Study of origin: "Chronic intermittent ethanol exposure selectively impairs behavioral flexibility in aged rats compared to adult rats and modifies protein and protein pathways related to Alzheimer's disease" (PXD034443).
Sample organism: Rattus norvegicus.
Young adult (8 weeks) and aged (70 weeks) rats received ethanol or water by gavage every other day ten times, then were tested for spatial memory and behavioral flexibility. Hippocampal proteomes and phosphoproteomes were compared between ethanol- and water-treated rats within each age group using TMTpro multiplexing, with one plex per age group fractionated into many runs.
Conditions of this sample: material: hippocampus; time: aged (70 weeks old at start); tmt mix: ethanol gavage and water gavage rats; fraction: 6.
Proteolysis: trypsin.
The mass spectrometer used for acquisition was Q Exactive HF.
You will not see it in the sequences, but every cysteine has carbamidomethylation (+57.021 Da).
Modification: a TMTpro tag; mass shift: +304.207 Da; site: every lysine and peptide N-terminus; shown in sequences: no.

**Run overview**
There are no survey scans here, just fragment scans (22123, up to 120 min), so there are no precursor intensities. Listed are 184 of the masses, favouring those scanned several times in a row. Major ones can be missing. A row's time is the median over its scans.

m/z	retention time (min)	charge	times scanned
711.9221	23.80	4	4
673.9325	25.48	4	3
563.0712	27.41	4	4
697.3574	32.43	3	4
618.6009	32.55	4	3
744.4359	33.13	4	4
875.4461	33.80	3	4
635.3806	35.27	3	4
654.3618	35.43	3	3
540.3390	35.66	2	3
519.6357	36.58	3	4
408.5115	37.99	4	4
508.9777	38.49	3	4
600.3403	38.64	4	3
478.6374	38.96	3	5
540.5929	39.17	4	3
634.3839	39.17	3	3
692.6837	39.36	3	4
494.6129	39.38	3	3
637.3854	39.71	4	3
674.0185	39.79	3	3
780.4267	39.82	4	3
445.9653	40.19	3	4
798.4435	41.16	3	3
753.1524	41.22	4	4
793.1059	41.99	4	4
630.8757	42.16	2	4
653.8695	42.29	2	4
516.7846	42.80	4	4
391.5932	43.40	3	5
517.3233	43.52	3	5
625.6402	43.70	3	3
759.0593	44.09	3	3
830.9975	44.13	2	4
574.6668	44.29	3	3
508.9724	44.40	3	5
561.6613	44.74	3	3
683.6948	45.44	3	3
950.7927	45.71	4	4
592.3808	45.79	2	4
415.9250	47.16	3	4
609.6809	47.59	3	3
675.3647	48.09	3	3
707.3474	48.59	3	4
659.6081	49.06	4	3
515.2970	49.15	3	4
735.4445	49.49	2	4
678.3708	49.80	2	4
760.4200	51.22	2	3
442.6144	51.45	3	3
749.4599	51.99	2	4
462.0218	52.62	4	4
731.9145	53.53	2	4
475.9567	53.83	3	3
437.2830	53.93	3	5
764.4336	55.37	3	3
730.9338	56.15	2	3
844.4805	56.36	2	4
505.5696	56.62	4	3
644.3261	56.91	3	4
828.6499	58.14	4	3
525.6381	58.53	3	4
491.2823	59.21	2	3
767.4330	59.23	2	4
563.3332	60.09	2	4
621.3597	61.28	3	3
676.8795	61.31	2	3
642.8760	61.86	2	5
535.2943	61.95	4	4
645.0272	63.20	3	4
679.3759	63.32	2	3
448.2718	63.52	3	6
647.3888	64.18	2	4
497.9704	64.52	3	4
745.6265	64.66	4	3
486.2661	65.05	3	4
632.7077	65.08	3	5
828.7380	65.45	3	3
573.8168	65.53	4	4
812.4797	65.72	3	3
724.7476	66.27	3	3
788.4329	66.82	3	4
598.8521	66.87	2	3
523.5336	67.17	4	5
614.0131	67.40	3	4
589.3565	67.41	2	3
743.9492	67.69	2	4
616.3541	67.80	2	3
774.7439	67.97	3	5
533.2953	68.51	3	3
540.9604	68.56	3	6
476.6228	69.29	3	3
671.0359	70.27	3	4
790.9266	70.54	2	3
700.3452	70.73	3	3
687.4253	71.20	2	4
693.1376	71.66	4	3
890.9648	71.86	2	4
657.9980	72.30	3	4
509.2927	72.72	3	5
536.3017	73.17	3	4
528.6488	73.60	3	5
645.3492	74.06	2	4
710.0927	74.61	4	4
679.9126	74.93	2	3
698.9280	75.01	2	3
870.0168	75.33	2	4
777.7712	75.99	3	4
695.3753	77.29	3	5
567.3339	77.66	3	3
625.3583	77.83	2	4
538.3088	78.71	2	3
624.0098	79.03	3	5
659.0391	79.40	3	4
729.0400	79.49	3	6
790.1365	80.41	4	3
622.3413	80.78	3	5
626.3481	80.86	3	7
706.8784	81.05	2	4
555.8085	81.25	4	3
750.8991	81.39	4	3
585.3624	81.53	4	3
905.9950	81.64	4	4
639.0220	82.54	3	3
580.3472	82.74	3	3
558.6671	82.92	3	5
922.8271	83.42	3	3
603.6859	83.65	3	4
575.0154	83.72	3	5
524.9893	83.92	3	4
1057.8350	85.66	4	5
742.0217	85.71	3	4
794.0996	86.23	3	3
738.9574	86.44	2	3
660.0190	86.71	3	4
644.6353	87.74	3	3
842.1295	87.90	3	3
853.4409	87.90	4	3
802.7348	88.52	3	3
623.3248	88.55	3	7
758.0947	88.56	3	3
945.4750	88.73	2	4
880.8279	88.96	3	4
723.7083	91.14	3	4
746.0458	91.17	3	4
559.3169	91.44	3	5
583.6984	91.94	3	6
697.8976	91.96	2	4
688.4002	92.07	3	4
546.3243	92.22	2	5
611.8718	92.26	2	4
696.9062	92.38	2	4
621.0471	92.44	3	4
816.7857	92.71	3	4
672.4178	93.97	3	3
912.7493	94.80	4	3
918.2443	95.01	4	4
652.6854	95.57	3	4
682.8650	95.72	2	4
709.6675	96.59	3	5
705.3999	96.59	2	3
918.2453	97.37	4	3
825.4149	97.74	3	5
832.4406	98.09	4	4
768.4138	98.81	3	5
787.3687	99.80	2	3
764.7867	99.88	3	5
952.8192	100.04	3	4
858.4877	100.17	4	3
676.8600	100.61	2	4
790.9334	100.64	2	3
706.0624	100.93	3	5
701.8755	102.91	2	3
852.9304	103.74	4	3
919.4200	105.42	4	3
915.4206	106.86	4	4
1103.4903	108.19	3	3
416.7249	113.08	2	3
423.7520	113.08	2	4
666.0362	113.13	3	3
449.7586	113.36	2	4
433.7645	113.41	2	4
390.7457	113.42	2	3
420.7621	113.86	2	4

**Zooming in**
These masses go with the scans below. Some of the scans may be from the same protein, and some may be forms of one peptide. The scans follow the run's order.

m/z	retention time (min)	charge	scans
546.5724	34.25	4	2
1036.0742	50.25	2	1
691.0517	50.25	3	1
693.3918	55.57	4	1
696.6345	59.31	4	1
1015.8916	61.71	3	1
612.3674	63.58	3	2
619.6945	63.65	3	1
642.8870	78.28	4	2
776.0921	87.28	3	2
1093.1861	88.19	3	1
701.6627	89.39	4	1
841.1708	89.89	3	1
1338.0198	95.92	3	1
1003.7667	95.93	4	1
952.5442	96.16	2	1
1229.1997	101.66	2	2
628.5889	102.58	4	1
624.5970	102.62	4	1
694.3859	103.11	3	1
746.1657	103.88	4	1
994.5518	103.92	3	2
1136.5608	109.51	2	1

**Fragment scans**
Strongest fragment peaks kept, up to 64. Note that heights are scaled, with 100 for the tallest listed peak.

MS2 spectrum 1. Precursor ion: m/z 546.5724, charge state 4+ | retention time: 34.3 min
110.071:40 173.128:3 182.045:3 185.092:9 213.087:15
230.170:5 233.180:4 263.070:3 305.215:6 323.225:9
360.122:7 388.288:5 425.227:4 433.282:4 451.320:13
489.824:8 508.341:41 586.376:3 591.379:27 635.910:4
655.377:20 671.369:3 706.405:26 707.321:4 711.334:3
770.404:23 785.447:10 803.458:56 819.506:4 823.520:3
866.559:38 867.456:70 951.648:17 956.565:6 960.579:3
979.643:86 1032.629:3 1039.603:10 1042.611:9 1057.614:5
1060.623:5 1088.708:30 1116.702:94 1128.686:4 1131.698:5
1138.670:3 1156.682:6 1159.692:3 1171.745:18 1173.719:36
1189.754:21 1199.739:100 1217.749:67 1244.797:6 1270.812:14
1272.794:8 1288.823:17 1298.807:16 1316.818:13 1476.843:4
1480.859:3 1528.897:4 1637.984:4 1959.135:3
Best match: KEIHTVPDM[Oxidation]GK (99%)
Interpreted peaks: 451.320 y1+; 508.341 y2+; 655.377 y3+; 770.404 y4+; 867.456 y5+; 866.559 b2+; 979.643 b3+; 1116.702 b4+; 1217.749 b5+; 1316.818 b6+; 1528.897 b8+; 591.379 y3-CH4SO+; 706.405 y4-CH4SO+; 803.458 y5-CH4SO+; 425.227 y5-H2O++; 1199.739 b5-H2O+; 1298.807 b6-H2O+; 951.648 a3+; 1088.708 a4+; 1189.754 a5+; 1288.823 a6+; 185.092 int. PD-CO; 213.087 int. PD; 263.070 int. DM[Oxidation]; 360.122 int. PDM[Oxidation]; 110.071 Imm-H; 305.215 tag ion

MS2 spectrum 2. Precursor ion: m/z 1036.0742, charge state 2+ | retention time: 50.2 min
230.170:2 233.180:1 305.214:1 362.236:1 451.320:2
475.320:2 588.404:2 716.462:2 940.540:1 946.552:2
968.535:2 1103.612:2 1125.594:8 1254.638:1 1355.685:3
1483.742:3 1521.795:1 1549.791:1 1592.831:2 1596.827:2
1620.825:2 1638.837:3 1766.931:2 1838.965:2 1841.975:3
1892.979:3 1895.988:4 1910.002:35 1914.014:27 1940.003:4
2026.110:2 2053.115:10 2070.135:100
Best match: GLLQTEPQNNQAK plus a sodium ion in place of a proton (+21.982 Da), site not determined (40%)
Interpreted peaks: 451.320 y1+; 1103.612 y7+; 1254.638 y8+; 1355.685 y9+; 1483.742 y10+; 1596.827 y11+; 362.236 b1+; 475.320 b2+; 588.404 b3+; 716.462 b4+; 968.535 b6+; 1549.791 b11+; 1620.825 b12+; 940.540 a6+; 1521.795 a11+; 1592.831 a12+; 305.214 tag ion

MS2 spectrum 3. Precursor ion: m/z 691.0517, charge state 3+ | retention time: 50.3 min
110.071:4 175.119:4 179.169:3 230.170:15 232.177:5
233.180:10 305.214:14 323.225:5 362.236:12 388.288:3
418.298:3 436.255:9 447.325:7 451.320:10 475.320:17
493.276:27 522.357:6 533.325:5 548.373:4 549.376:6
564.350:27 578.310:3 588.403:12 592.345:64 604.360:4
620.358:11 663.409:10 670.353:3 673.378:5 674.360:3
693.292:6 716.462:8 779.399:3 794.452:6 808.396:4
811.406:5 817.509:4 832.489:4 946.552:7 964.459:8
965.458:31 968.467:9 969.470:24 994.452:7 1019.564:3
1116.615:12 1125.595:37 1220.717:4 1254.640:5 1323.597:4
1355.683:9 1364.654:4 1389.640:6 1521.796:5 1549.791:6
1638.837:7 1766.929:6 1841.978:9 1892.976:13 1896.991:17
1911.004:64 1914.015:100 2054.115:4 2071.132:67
Best match: no confident match

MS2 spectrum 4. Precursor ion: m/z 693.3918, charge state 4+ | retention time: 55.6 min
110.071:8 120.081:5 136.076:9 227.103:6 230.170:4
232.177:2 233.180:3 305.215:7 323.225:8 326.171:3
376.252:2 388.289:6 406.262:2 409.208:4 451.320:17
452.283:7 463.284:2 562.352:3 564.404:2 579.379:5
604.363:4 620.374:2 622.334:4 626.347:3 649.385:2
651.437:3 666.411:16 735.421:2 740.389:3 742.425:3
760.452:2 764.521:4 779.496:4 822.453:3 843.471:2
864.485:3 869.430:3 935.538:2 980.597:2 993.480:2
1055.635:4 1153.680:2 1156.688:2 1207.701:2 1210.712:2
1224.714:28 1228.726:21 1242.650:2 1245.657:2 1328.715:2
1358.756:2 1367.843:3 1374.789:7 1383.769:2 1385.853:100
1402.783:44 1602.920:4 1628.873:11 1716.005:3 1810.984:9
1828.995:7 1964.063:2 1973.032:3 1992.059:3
Best match: ASYNETKPEVTYISQK (99%)
Interpreted peaks: 451.320 y1+; 579.379 y2+; 666.411 y3+; 779.496 y4+; 376.252 b1+; 463.284 b2+; 626.347 b3+; 740.389 b4+; 869.430 b5+; 1402.783 b7+; 1628.873 b9+; 864.485 b10++; 1828.995 b11+; 1992.059 b12+; 562.352 y2-NH3+; 649.385 y3-NH3+; 1810.984 b11-H2O+; 1374.789 a7+; 1964.063 a12+; 326.171 int. PEV; 760.452 int. ETKP; 136.076 Imm-Y; 305.215 tag ion

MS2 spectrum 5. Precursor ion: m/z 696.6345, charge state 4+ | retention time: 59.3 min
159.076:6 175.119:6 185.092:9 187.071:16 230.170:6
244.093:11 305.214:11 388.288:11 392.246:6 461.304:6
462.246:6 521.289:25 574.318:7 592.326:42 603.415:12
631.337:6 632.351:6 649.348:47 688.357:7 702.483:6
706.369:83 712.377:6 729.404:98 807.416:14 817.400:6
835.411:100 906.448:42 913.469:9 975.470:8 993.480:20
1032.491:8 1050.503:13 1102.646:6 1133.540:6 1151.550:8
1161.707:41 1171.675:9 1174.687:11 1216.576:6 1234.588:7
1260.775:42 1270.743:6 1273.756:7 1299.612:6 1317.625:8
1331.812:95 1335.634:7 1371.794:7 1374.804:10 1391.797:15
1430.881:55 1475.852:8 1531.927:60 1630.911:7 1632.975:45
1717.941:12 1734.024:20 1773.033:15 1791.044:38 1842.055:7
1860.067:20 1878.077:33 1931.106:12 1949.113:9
Best match: SEAGGEASGTTTVAVKPGLWTR (99%)
Interpreted peaks: 175.119 y1+; 462.246 y3+; 632.351 y5+; 729.404 y6+; 1161.707 y7+; 1260.775 y8+; 1331.812 y9+; 1430.881 y10+; 1531.927 y11+; 1632.975 y12+; 1734.024 y13+; 1791.044 y14+; 1878.077 y15+; 1949.113 y16+; 392.246 b1+; 521.289 b2+; 592.326 b3+; 649.348 b4+; 706.369 b5+; 835.411 b6+; 906.448 b7+; 993.480 b8+; 1050.503 b9+; 1151.550 b10+; 712.377 y6-NH3+; 1773.033 y14-H2O+; 1860.067 y15-H2O+; 1931.106 y16-H2O+; 574.318 b3-H2O+; 631.337 b4-H2O+; 688.357 b5-H2O+; 817.400 b6-H2O+; 975.470 b8-H2O+; 1032.491 b9-H2O+; 1133.540 b10-H2O+; 1234.588 b11-H2O+; 1335.634 b12-H2O+; 807.416 a6+; 159.076 int. AS; 187.071 int. GE; 244.093 int. GGE; 603.415 int. AVK; 702.483 int. VAVK; 305.214 tag ion

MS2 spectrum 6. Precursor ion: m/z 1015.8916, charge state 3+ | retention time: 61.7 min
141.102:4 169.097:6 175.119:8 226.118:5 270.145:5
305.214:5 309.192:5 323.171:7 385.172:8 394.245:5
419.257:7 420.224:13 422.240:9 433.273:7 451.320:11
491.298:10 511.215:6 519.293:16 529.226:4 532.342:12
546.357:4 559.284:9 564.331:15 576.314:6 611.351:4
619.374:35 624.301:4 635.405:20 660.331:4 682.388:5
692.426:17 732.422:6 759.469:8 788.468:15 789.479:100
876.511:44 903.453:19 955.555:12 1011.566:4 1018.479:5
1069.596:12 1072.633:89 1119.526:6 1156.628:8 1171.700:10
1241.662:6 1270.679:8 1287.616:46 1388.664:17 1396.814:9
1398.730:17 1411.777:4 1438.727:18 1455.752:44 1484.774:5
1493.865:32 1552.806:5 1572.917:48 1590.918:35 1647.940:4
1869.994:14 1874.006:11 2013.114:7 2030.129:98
Best match: NLSPAPANSNQGPPPQVPVSPGPSK (99%)
Interpreted peaks: 451.320 y1+; 635.405 y3+; 692.426 y4+; 789.479 y5+; 876.511 y6+; 1072.633 y8+; 1171.700 y9+; 1396.814 y11+; 1493.865 y12+; 1590.918 y13+; 1647.940 y14+; 419.257 b1+; 532.342 b2+; 619.374 b3+; 955.555 b7+; 1069.596 b8+; 1156.628 b9+; 1270.679 b10+; 1398.730 b11+; 1455.752 b12+; 1552.806 b13+; 1572.917 y13-H2O+; 1438.727 b12-NH3+; 141.102 int. PA-CO; 169.097 int. PA; 226.118 int. PQ; 323.171 int. PPQ; 420.224 int. PPPQ; 422.240 int. PPQV; 519.293 int. PPPQV; 305.214 tag ion

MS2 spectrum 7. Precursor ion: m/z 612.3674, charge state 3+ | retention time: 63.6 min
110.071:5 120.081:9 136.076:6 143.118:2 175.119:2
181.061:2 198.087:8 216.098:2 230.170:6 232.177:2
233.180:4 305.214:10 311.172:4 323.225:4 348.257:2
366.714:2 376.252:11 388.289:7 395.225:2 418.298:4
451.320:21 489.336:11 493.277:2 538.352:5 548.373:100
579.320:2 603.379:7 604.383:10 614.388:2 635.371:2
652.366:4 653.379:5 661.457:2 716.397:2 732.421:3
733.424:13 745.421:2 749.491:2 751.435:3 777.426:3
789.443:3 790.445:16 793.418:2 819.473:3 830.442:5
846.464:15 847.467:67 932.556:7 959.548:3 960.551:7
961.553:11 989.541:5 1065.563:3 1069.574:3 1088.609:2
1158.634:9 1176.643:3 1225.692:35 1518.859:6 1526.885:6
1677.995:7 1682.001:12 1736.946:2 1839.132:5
Best match: ALNEGGLQSIPK (99%)
Interpreted peaks: 451.320 y1+; 548.373 y2+; 661.457 y3+; 376.252 b1+; 489.336 b2+; 603.379 b3+; 732.421 b4+; 789.443 b5+; 846.464 b6+; 959.548 b7+; 348.257 a1+; 305.214 tag ion

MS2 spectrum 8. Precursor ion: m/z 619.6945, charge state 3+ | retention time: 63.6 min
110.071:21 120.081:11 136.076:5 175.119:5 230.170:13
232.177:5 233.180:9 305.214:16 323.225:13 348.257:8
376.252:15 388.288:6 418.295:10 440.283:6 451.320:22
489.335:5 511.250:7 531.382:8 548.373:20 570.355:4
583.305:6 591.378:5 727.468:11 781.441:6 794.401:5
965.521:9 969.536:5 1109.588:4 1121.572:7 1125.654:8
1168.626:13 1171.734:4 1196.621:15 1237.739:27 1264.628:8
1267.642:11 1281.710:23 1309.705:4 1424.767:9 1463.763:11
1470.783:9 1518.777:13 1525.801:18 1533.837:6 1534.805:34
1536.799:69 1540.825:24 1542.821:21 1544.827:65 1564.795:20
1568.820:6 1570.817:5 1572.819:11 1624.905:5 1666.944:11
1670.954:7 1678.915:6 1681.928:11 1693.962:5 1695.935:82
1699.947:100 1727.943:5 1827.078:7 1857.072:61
Best match: ALNEGGLQSIPK and a sodium ion in place of a proton (+21.982 Da), position not fixed by the fragments (40%)
Interpreted peaks: 451.320 y1+; 548.373 y2+; 376.252 b1+; 489.335 b2+; 1109.588 b8+; 1196.621 b9+; 1309.705 b10+; 794.401 b5-NH3+; 348.257 a1+; 1168.626 a9+; 1281.710 a10+; 1857.072 precursor+; 305.214 tag ion

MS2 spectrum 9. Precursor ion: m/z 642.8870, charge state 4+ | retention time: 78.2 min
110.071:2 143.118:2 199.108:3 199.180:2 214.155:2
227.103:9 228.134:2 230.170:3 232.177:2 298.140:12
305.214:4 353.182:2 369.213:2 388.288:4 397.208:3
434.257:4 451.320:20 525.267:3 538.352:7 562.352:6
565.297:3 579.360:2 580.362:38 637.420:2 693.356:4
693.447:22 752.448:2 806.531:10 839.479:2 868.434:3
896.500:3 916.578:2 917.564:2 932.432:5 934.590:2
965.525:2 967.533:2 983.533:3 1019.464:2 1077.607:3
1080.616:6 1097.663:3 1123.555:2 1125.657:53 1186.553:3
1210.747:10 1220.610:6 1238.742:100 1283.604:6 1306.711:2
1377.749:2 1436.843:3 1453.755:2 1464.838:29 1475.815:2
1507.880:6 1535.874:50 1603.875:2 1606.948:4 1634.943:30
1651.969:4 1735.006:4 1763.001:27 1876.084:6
Best match: EMQKLPEAVQLIEK (99%)
Interpreted peaks: 451.320 y1+; 580.362 y2+; 693.447 y3+; 806.531 y4+; 934.590 y5+; 434.257 b1+; 565.297 b2+; 693.356 b3+; 1125.657 b4+; 1238.742 b5+; 1464.838 b7+; 1535.874 b8+; 1634.943 b9+; 1763.001 b10+; 1876.084 b11+; 562.352 y2-H2O+; 916.578 y5-H2O+; 917.564 y5-NH3+; 1097.663 a4+; 1210.747 a5+; 1436.843 a7+; 1507.880 a8+; 1606.948 a9+; 1735.006 a10+; 199.108 int. PE-CO; 227.103 int. PE; 228.134 int. VQ; 298.140 int. PEA; 397.208 int. PEAV; 525.267 int. PEAVQ; 305.214 tag ion

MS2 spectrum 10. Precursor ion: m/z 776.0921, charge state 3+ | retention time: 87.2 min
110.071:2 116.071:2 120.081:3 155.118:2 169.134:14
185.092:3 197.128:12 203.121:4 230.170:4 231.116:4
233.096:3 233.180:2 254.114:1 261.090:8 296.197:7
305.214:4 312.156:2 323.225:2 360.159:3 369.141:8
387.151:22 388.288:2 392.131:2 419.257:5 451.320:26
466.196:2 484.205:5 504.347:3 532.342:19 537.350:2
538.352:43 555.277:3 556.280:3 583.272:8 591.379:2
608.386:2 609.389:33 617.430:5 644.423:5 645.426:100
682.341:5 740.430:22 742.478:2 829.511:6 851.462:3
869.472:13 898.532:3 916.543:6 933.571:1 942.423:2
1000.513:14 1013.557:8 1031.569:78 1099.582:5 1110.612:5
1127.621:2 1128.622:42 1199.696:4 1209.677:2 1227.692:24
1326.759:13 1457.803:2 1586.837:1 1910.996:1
Best match: NLLPSSDPVVMEMASK (99%)
Interpreted peaks: 451.320 y1+; 538.352 y2+; 609.389 y3+; 740.430 y4+; 869.472 y5+; 1000.513 y6+; 1099.582 y7+; 419.257 b1+; 532.342 b2+; 645.426 b3+; 742.478 b4+; 829.511 b5+; 916.543 b6+; 1031.569 b7+; 1128.622 b8+; 1227.692 b9+; 1326.759 b10+; 1457.803 b11+; 1586.837 b12+; 591.379 y3-H2O+; 851.462 y5-H2O+; 898.532 b6-H2O+; 1013.557 b7-H2O+; 1110.612 b8-H2O+; 1209.677 b9-H2O+; 504.347 a2+; 617.430 a3+; 1199.696 a9+; 169.134 int. PV-CO; 185.092 int. PS; 197.128 int. PV; 203.121 int. VM-CO; 231.116 int. VM; 233.096 int. ME-CO; 261.090 int. ME; 296.197 int. PVV; 312.156 int. DPV; 360.159 int. VME; 387.151 int. PSSD; 392.131 int. MEM; 484.205 int. PSSDP; 556.280 int. PVVME; 583.272 int. PSSDPV; 305.214 tag ion

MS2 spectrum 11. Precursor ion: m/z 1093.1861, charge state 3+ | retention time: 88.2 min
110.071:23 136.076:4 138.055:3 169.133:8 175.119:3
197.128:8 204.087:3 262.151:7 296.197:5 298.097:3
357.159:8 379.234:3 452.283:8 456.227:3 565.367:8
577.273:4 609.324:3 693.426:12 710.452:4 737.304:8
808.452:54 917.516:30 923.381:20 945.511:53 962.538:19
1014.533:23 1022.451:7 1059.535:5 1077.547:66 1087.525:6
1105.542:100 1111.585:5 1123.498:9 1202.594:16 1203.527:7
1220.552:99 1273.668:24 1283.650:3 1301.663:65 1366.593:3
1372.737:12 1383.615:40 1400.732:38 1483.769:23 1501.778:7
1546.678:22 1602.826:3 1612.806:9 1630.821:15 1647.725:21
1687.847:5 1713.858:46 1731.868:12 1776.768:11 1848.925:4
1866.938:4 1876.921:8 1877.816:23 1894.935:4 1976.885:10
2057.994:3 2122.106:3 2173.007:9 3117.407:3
Best match: FLQDHCPVVTETYYPTVWCWESR (99%)
Interpreted peaks: 175.119 y1+; 262.151 y2+; 577.273 y4+; 737.304 y5+; 923.381 y6+; 1022.451 y7+; 1123.498 y8+; 1220.552 y9+; 1383.615 y10+; 1546.678 y11+; 1647.725 y12+; 1776.768 y13+; 1877.816 y14+; 1976.885 y15+; 2173.007 y17+; 452.283 b1+; 565.367 b2+; 693.426 b3+; 808.452 b4+; 945.511 b5+; 1105.542 b6+; 1202.594 b7+; 1301.663 b8+; 1400.732 b9+; 1501.778 b10+; 1630.821 b11+; 1731.868 b12+; 1894.935 b13+; 2057.994 b14+; 1203.527 y9-NH3+; 1366.593 y10-NH3+; 1283.650 b8-H2O+; 1483.769 b10-H2O+; 1612.806 b11-H2O+; 1713.858 b12-H2O+; 1876.921 b13-H2O+; 917.516 a5+; 1077.547 a6+; 1273.668 a8+; 1372.737 a9+; 1602.826 a11+; 1866.938 a13+; 169.133 int. PV-CO; 197.128 int. PV; 296.197 int. PVV; 298.097 int. HC; 357.159 int. CPV; 456.227 int. CPVV; 110.071 Imm-H; 136.076 Imm-Y

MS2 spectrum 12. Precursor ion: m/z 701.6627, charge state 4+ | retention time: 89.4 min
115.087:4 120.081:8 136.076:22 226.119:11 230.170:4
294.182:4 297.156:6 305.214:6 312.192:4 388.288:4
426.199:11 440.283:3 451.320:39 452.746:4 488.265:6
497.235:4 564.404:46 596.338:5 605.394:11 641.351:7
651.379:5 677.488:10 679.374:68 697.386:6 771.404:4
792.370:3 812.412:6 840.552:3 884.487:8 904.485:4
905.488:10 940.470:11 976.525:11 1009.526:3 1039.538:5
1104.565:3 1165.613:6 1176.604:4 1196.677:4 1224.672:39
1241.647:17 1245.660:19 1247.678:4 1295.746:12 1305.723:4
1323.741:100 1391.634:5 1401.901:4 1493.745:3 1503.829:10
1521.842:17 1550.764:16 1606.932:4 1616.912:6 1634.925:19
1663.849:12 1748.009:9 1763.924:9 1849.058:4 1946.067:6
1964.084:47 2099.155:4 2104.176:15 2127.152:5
Best match: EDNEKVPTLLTDYILK (99%)
Interpreted peaks: 451.320 y1+; 564.404 y2+; 677.488 y3+; 840.552 y4+; 792.370 b4+; 1224.672 b5+; 1323.741 b6+; 1521.842 b8+; 1634.925 b9+; 1748.009 b10+; 1849.058 b11+; 1964.084 b12+; 2127.152 b13+; 1305.723 b6-H2O+; 1503.829 b8-H2O+; 1616.912 b9-H2O+; 1946.067 b12-H2O+; 1196.677 a5+; 1295.746 a6+; 1606.932 a9+; 2099.155 a13+; 294.182 int. PTL-H2O; 312.192 int. PTL; 641.351 int. PTLLTD; 136.076 Imm-Y; 305.214 tag ion

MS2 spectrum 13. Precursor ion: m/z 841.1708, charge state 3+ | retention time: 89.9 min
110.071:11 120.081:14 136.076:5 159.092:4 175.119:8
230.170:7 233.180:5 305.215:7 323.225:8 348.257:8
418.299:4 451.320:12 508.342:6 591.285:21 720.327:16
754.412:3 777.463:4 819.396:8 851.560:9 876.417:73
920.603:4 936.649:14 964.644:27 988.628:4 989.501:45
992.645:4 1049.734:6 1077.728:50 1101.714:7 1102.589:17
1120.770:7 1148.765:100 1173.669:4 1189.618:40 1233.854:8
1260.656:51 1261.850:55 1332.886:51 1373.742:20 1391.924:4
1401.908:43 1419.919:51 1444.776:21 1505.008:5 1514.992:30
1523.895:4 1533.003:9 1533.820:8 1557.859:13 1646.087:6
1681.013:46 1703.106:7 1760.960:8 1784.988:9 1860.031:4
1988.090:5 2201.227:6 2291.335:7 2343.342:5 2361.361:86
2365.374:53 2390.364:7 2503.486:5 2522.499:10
Best match: KGGILAIASLIGVEGGNSTR (99%)
Interpreted peaks: 175.119 y1+; 591.285 y6+; 720.327 y7+; 819.396 y8+; 876.417 y9+; 989.501 y10+; 1102.589 y11+; 1189.618 y12+; 1260.656 y13+; 1373.742 y14+; 1444.776 y15+; 1557.859 y16+; 1784.988 y19+; 851.560 b3+; 964.644 b4+; 1077.728 b5+; 1148.765 b6+; 1261.850 b7+; 1332.886 b8+; 1419.919 b9+; 1533.003 b10+; 1646.087 b11+; 1703.106 b12+; 1401.908 b9-H2O+; 1514.992 b10-H2O+; 936.649 a4+; 1049.734 a5+; 1120.770 a6+; 1233.854 a7+; 1391.924 a9+; 1505.008 a10+; 305.215 tag ion

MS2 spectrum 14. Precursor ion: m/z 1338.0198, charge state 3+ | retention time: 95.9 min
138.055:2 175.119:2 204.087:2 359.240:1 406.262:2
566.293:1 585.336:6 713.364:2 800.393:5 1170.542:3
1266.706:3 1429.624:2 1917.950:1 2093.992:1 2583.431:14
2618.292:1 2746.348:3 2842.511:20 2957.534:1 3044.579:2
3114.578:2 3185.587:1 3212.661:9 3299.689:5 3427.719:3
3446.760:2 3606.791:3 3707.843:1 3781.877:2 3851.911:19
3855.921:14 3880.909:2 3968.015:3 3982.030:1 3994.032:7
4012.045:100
Best match: TCFSPASDGSDFTFLRPLSVQQPSALALEPEALR (90%)
Interpreted peaks: 175.119 y1+; 359.240 y3+; 585.336 y5+; 1266.706 y12+; 2583.431 y23+; 2842.511 y26+; 2957.534 y27+; 3044.579 y28+; 3212.661 y30+; 3299.689 y31+; 3446.760 y32+; 3606.791 y33+; 406.262 b1+; 566.293 b2+; 713.364 b3+; 800.393 b4+; 1170.542 b8+; 1429.624 b11+; 2093.992 b16+; 2618.292 b21+; 2746.348 b22+; 3114.578 b26+; 3185.587 b27+; 3427.719 b29+; 3707.843 b32-NH3+; 4012.045 precursor+

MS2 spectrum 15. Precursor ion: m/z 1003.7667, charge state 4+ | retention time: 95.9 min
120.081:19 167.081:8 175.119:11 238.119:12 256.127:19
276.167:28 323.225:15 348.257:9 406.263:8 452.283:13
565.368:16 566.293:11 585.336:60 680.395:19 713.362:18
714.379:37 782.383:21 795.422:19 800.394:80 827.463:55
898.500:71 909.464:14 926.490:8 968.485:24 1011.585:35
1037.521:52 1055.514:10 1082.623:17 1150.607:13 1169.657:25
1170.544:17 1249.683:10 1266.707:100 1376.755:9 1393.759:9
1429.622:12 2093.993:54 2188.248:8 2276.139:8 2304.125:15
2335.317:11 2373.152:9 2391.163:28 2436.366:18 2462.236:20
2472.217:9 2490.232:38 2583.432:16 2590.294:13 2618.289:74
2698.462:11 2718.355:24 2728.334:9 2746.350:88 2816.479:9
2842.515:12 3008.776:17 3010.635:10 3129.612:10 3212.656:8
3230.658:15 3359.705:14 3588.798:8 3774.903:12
Same neutral mass as scan 14, in a different charge state and at about the same time. The peaks in common include that scan's b21+, b22+, y1+, y5+, y12+, y23+, y26+ and y30+.
Best match: TCFSPASDGSDFTFLRPLSVQQPSALALEPEALR (99%)
Interpreted peaks: 175.119 y1+; 585.336 y5+; 714.379 y6+; 827.463 y7+; 898.500 y8+; 1011.585 y9+; 1082.623 y10+; 1169.657 y11+; 1266.707 y12+; 2188.248 y20+; 2335.317 y21+; 2436.366 y22+; 2583.432 y23+; 2698.462 y24+; 2842.515 y26+; 3212.656 y30+; 406.263 b1+; 566.293 b2+; 713.362 b3+; 800.394 b4+; 968.485 b6+; 1055.514 b7+; 1170.544 b8+; 1429.622 b11+; 2093.993 b16+; 2304.125 b18+; 2391.163 b19+; 2490.232 b20+; 2618.289 b21+; 2746.350 b22+; 1249.683 y12-NH3+; 1376.755 y13-H2O+; 3588.798 y33-H2O+; 782.383 b4-H2O+; 2373.152 b19-H2O+; 2472.217 b20-H2O+; 2728.334 b22-H2O+; 2276.139 a18+; 2462.236 a20+; 2590.294 a21+; 2718.355 a22+; 238.119 int. SPA-H2O; 256.127 int. SPA; 120.081 Imm-F

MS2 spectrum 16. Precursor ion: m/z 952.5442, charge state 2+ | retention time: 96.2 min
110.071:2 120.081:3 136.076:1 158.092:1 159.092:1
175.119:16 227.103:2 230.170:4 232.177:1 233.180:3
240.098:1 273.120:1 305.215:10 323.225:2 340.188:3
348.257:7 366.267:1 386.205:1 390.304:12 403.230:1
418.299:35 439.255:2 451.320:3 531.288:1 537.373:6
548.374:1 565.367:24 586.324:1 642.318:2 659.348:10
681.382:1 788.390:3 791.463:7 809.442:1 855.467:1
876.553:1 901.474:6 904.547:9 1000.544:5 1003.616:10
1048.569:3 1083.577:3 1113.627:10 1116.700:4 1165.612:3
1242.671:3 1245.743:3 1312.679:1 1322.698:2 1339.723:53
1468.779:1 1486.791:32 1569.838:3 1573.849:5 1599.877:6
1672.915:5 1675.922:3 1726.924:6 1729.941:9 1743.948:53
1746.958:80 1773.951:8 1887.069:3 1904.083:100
Best match: LFPELVLEQQLDR (99%)
Interpreted peaks: 175.119 y1+; 403.230 y3+; 531.288 y4+; 659.348 y5+; 788.390 y6+; 901.474 y7+; 1000.544 y8+; 1113.627 y9+; 1242.671 y10+; 1339.723 y11+; 1486.791 y12+; 418.299 b1+; 565.367 b2+; 791.463 b4+; 904.547 b5+; 1003.616 b6+; 1116.700 b7+; 1245.743 b8+; 158.092 y1-NH3+; 273.120 y2-NH3+; 386.205 y3-NH3+; 642.318 y5-NH3+; 1322.698 y11-NH3+; 1468.779 y12-H2O+; 390.304 a1+; 537.373 a2+; 876.553 a5+; 1904.083 precursor+; 227.103 int. PE; 340.188 int. PEL; 439.255 int. PELV; 681.382 int. PELVLE; 120.081 Imm-F; 305.215 tag ion

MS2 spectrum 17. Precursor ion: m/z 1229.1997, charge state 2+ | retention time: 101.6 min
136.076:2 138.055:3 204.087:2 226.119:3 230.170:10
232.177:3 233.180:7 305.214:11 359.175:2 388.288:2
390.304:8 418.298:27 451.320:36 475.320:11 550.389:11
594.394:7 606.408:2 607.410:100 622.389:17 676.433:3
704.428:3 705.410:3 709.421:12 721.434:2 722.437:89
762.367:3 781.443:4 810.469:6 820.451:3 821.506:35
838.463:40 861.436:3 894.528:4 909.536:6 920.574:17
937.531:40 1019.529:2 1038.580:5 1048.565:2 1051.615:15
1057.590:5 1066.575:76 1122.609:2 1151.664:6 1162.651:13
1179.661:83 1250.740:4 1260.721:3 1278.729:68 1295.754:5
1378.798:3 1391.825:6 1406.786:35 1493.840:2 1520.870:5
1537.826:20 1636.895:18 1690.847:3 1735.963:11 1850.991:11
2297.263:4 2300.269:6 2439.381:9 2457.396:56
Best match: LGFSEVELVQMVVDGVK (99%)
Interpreted peaks: 451.320 y1+; 550.389 y2+; 607.410 y3+; 722.437 y4+; 821.506 y5+; 920.574 y6+; 1051.615 y7+; 1391.825 y10+; 1520.870 y11+; 810.469 y12++; 418.298 b1+; 475.320 b2+; 622.389 b3+; 709.421 b4+; 838.463 b5+; 937.531 b6+; 1066.575 b7+; 1179.661 b8+; 1278.729 b9+; 1406.786 b10+; 1537.826 b11+; 1636.895 b12+; 1735.963 b13+; 1850.991 b14+; 704.428 y4-H2O+; 705.410 y4-NH3+; 1162.651 y8-NH3+; 820.451 b5-H2O+; 1048.565 b7-H2O+; 1260.721 b9-H2O+; 390.304 a1+; 594.394 a3+; 909.536 a6+; 1038.580 a7+; 1151.664 a8+; 1250.740 a9+; 1378.798 a10+; 2457.396 precursor+; 359.175 int. VQM; 305.214 tag ion

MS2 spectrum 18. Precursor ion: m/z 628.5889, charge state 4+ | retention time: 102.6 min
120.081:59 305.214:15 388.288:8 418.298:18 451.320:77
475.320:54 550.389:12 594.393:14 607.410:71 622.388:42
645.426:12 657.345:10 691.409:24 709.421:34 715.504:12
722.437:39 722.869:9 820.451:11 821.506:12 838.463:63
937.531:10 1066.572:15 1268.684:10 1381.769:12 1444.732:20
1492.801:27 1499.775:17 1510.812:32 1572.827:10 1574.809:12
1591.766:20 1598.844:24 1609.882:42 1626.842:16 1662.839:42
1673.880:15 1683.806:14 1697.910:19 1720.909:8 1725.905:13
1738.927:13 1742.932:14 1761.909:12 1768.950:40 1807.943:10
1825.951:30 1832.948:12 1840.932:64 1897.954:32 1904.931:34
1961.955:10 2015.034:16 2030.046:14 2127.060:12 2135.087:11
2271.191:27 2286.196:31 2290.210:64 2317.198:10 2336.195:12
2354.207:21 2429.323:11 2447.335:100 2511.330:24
Relative to scan 17, the neutral mass is about 53.94 Da heavier. The peaks in common include scan 17's b4+, b5+, b6+, y1+, y2+, y3+, y4+ and y5+. Moved by the same mass: that scan's b11+ to 1591.766, b14+ to 1904.931, y11+ to 1574.809.
Best match: LGFSEVELVQM[Oxidation]VVDGVK with a calcium ion in place of two protons (+37.947 Da) (unlocalised) (90%)
Interpreted peaks: 451.320 y1+; 550.389 y2+; 607.410 y3+; 722.437 y4+; 821.506 y5+; 1574.809 y11+; 1673.880 y12+; 418.298 b1+; 475.320 b2+; 622.388 b3+; 709.421 b4+; 838.463 b5+; 937.531 b6+; 1444.732 b10+; 1591.766 b11+; 1904.931 b14+; 1961.955 b15+; 1510.812 y11-CH4SO+; 1609.882 y12-CH4SO+; 1738.927 y13-CH4SO+; 1825.951 y14-CH4SO+; 2030.046 y16-CH4SO+; 691.409 b4-H2O+; 820.451 b5-H2O+; 1626.842 b12-CH4SO+; 1725.905 b13-CH4SO+; 1840.932 b14-CH4SO+; 1897.954 b15-CH4SO+; 594.393 a3+; 2511.330 precursor+; 120.081 Imm-F; 305.214 tag ion

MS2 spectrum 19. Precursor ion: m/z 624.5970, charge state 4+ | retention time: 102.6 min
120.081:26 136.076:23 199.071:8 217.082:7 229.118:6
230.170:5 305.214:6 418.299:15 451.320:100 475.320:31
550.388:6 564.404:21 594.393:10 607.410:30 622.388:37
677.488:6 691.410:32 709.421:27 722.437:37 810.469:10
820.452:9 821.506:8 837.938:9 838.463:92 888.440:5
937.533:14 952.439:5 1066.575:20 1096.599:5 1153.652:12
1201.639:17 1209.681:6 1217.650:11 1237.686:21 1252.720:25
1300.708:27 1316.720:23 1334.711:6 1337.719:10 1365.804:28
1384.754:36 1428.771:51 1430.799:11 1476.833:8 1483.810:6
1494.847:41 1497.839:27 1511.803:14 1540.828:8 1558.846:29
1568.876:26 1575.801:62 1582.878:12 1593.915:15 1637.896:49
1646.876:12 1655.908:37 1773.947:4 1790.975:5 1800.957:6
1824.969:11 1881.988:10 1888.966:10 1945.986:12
Relative to scan 18, this peptide measures about 15.97 Da lighter. Recurring here: scan 18's b4+, b5+, b6+, y1+, y2+, y3+, y4+ and y5+. Moved by the same mass: scan 18's b10+ to 1428.771, b11+ to 1575.801, b14+ to 1888.966, b15+ to 1945.986, y11+ to 1558.846.
Best match: LGFSEVELVQM[Oxidation]VVDGVK and a sodium ion in place of a proton (+21.982 Da), position not fixed by the fragments (90%)
Interpreted peaks: 451.320 y1+; 550.388 y2+; 607.410 y3+; 722.437 y4+; 821.506 y5+; 1558.846 y11+; 418.299 b1+; 475.320 b2+; 622.388 b3+; 709.421 b4+; 838.463 b5+; 937.533 b6+; 1201.639 b8+; 1300.708 b9+; 1428.771 b10+; 1575.801 b11+; 1773.947 b13+; 1888.966 b14+; 1945.986 b15+; 1494.847 y11-CH4SO+; 1540.828 y11-H2O+; 1593.915 y12-CH4SO+; 691.410 b4-H2O+; 820.452 b5-H2O+; 1511.803 b11-CH4SO+; 1824.969 b14-CH4SO+; 1881.988 b15-CH4SO+; 594.393 a3+; 810.469 a5+; 199.071 int. SE-H2O; 217.082 int. SE; 229.118 int. EV; 120.081 Imm-F; 305.214 tag ion

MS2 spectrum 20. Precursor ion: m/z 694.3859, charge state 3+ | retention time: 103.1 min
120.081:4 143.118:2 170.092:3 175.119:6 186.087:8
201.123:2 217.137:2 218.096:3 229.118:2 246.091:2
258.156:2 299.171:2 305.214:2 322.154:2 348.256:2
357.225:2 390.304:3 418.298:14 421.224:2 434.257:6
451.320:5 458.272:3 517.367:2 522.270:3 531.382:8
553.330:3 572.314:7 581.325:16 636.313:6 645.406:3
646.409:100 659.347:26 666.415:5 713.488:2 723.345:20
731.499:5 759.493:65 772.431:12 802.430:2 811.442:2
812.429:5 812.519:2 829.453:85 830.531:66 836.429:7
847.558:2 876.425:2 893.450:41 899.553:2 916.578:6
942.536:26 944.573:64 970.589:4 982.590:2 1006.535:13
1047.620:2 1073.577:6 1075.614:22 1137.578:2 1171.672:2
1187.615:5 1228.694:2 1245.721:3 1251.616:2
Best match: ILDIANMLGLSNTVM[Oxidation]R (99%)
Interpreted peaks: 175.119 y1+; 322.154 y2+; 421.224 y3+; 522.270 y4+; 636.313 y5+; 723.345 y6+; 836.429 y7+; 893.450 y8+; 1006.535 y9+; 1137.578 y10+; 1251.616 y11+; 418.298 b1+; 531.382 b2+; 646.409 b3+; 759.493 b4+; 830.531 b5+; 944.573 b6+; 1075.614 b7+; 1245.721 b9+; 258.156 y2-CH4SO+; 357.225 y3-CH4SO+; 458.272 y4-CH4SO+; 572.314 y5-CH4SO+; 659.347 y6-CH4SO+; 772.431 y7-CH4SO+; 829.453 y8-CH4SO+; 876.425 y8-NH3+; 942.536 y9-CH4SO+; 1073.577 y10-CH4SO+; 1187.615 y11-CH4SO+; 812.519 b5-H2O+; 1171.672 b8-NH3+; 1228.694 b9-NH3+; 390.304 a1+; 731.499 a4+; 916.578 a6+; 1047.620 a7+; 186.087 int. AN; 201.123 int. LS; 218.096 int. NM-CO; 229.118 int. LD; 246.091 int. NM; 299.171 int. IAN; 305.214 tag ion

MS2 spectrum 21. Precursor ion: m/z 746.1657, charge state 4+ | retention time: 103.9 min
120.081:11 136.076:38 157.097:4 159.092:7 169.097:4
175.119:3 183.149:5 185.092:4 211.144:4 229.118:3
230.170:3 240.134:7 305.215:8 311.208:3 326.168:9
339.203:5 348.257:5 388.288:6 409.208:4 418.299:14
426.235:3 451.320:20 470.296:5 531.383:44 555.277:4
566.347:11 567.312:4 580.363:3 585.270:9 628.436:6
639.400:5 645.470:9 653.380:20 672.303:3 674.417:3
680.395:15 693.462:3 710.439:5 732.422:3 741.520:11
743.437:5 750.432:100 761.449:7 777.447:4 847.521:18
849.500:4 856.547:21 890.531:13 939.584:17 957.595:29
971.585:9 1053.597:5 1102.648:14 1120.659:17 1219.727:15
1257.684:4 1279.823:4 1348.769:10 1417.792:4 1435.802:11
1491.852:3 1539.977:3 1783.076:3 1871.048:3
Best match: LLPLDTYVESPAAVMDLVPSDK (99%)
Interpreted peaks: 451.320 y1+; 566.347 y2+; 653.380 y3+; 750.432 y4+; 849.500 y5+; 418.299 b1+; 531.383 b2+; 628.436 b3+; 741.520 b4+; 856.547 b5+; 957.595 b6+; 1120.659 b7+; 1219.727 b8+; 1348.769 b9+; 1435.802 b10+; 732.422 y4-H2O+; 939.584 b6-H2O+; 1102.648 b7-H2O+; 1417.792 b10-H2O+; 157.097 int. SP-CO; 169.097 int. PA; 183.149 int. LP-CO; 185.092 int. SP; 211.144 int. LP; 229.118 int. LD; 240.134 int. PAA; 339.203 int. PAAV; 585.270 int. PAAVMD; 136.076 Imm-Y; 305.215 tag ion

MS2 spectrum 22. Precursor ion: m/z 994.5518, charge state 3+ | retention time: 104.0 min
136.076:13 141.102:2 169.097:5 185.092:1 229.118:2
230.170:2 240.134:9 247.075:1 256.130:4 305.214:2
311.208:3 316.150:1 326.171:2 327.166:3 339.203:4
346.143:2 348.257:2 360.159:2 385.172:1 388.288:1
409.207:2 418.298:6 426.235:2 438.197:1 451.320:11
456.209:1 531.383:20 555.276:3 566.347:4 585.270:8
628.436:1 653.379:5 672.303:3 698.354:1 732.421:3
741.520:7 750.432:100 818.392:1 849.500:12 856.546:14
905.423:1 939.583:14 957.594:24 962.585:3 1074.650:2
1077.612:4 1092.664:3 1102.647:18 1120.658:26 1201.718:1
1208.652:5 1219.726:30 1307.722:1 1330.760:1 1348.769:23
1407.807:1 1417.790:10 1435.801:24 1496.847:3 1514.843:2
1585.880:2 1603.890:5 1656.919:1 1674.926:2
The same neutral mass as scan 21, at another charge and at about the same time. Recurring here: scan 21's b8+, b9+, b10+, y1+, y2+, y3+, y4+ and y5+.
Best match: LLPLDTYVESPAAVMDLVPSDK (99%)
Interpreted peaks: 451.320 y1+; 566.347 y2+; 653.379 y3+; 750.432 y4+; 849.500 y5+; 962.585 y6+; 1077.612 y7+; 1208.652 y8+; 1307.722 y9+; 418.298 b1+; 531.383 b2+; 628.436 b3+; 741.520 b4+; 856.546 b5+; 957.594 b6+; 1120.658 b7+; 1219.726 b8+; 1348.769 b9+; 1435.801 b10+; 1603.890 b12+; 1674.926 b13+; 732.421 y4-H2O+; 939.583 b6-H2O+; 1102.647 b7-H2O+; 1201.718 b8-H2O+; 1330.760 b9-H2O+; 1417.790 b10-H2O+; 1514.843 b11-H2O+; 1585.880 b12-H2O+; 1656.919 b13-H2O+; 1092.664 a7+; 1407.807 a10+; 141.102 int. PA-CO; 169.097 int. PA; 185.092 int. SP; 229.118 int. LD; 240.134 int. PAA; 247.075 int. MD; 256.130 int. SPA; 316.150 int. VES; 326.171 int. PLD; 327.166 int. SPAA; 339.203 int. PAAV; 346.143 int. VMD; 360.159 int. MDL; 385.172 int. ESPA; 585.270 int. PAAVMD; 136.076 Imm-Y; 305.214 tag ion

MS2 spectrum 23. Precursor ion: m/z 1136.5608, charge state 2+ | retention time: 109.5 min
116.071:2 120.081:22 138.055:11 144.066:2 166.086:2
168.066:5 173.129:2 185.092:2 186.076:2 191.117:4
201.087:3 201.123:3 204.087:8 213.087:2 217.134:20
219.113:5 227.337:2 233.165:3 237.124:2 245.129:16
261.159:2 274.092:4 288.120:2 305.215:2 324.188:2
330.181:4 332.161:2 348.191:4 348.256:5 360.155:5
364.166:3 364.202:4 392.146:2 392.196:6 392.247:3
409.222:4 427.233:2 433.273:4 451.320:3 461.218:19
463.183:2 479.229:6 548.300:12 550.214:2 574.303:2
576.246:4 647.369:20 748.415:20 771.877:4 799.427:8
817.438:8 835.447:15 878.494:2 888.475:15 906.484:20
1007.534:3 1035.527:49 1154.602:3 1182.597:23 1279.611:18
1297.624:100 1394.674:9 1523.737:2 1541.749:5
Best match: QDVTSAEFDPFFSLFAF (99%)
Interpreted peaks: 166.086 y1+; 237.124 y2+; 433.273 b1+; 548.300 b2+; 647.369 b3+; 748.415 b4+; 835.447 b5+; 906.484 b6+; 1035.527 b7+; 1182.597 b8+; 1297.624 b9+; 1394.674 b10+; 1541.749 b11+; 219.113 y2-H2O+; 817.438 b5-H2O+; 888.475 b6-H2O+; 1279.611 b9-H2O+; 1523.737 b11-H2O+; 878.494 a6+; 1007.534 a7+; 1154.602 a8+; 173.129 int. VT-CO; 185.092 int. DP-CO; 201.087 int. AE; 201.123 int. VT; 213.087 int. DP; 217.134 int. PF-CO; 233.165 int. LF-CO; 245.129 int. PF; 261.159 int. LF; 288.120 int. SAE; 330.181 int. FSL-H2O; 348.191 int. FSL; 360.155 int. FDP; 392.146 int. EFD; 392.196 int. PFF; 463.183 int. AEFD; 479.229 int. PFFS; 120.081 Imm-F; 305.215 tag ion

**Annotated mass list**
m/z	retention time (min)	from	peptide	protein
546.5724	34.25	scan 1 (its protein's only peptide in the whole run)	KEIHTVPDM[Oxidation]GK	Ptpa (rests on one peptide)
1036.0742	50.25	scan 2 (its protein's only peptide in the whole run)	GLLQTEPQNNQAK plus a sodium ion in place of a proton (+21.982 Da), site not determined (only a guess)	Fis1, if the peptide is right (rests on one peptide)
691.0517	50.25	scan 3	unknown	-
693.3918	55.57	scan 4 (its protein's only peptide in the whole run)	ASYNETKPEVTYISQK	Tex2 (rests on one peptide)
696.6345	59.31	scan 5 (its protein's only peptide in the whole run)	SEAGGEASGTTTVAVKPGLWTR	Timm29 (rests on one peptide)
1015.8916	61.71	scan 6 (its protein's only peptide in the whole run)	NLSPAPANSNQGPPPQVPVSPGPSK	Lnpk (rests on one peptide)
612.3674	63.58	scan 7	ALNEGGLQSIPK	Etfdh
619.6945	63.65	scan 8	ALNEGGLQSIPK, carrying a sodium ion in place of a proton (+21.982 Da) at an undetermined site (only a guess)	Etfdh, if the peptide is right
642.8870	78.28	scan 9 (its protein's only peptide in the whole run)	EMQKLPEAVQLIEK	Napg (rests on one peptide)
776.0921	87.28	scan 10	NLLPSSDPVVMEMASK	Mtor
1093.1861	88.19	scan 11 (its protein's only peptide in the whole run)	FLQDHCPVVTETYYPTVWCWESR	Abhd3 (rests on one peptide)
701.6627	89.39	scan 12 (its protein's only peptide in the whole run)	EDNEKVPTLLTDYILK	Fez1 (rests on one peptide)
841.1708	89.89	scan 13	KGGILAIASLIGVEGGNSTR	Mtor
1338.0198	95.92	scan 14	TCFSPASDGSDFTFLRPLSVQQPSALALEPEALR	Pcdhgc5
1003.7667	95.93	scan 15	TCFSPASDGSDFTFLRPLSVQQPSALALEPEALR	Pcdhgc5
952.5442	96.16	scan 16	LFPELVLEQQLDR	Pcdhgc5
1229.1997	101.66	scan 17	LGFSEVELVQMVVDGVK	Ckb
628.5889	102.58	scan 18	LGFSEVELVQM[Oxidation]VVDGVK with a calcium ion in place of two protons (+37.947 Da); the site is not settled	Ckb
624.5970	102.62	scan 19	LGFSEVELVQM[Oxidation]VVDGVK and a sodium ion in place of a proton (+21.982 Da), position not fixed by the fragments	Ckb
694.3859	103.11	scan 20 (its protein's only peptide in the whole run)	ILDIANMLGLSNTVM[Oxidation]R	Gosr2 (rests on one peptide)
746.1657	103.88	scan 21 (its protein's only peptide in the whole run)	LLPLDTYVESPAAVMDLVPSDK	Fucose mutarotase (A6HXF9) (rests on one peptide)
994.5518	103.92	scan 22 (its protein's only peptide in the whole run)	LLPLDTYVESPAAVMDLVPSDK	Fucose mutarotase (A6HXF9) (rests on one peptide)
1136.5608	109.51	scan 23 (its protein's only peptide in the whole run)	QDVTSAEFDPFFSLFAF	Elp2 (rests on one peptide)

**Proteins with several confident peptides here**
- Scans 10 and 13: 2 peptides of Serine/threonine-protein kinase mTOR (Mtor, P42346). These scans cover residues 84-103 and 113-128 of its 2549 residues.
- Scans 14, 15 and 16: 2 peptides of Protocadherin gamma-C5 (Pcdhgc5, C6JUM5). These scans cover residues 190-202 and 776-809 of its 944 residues.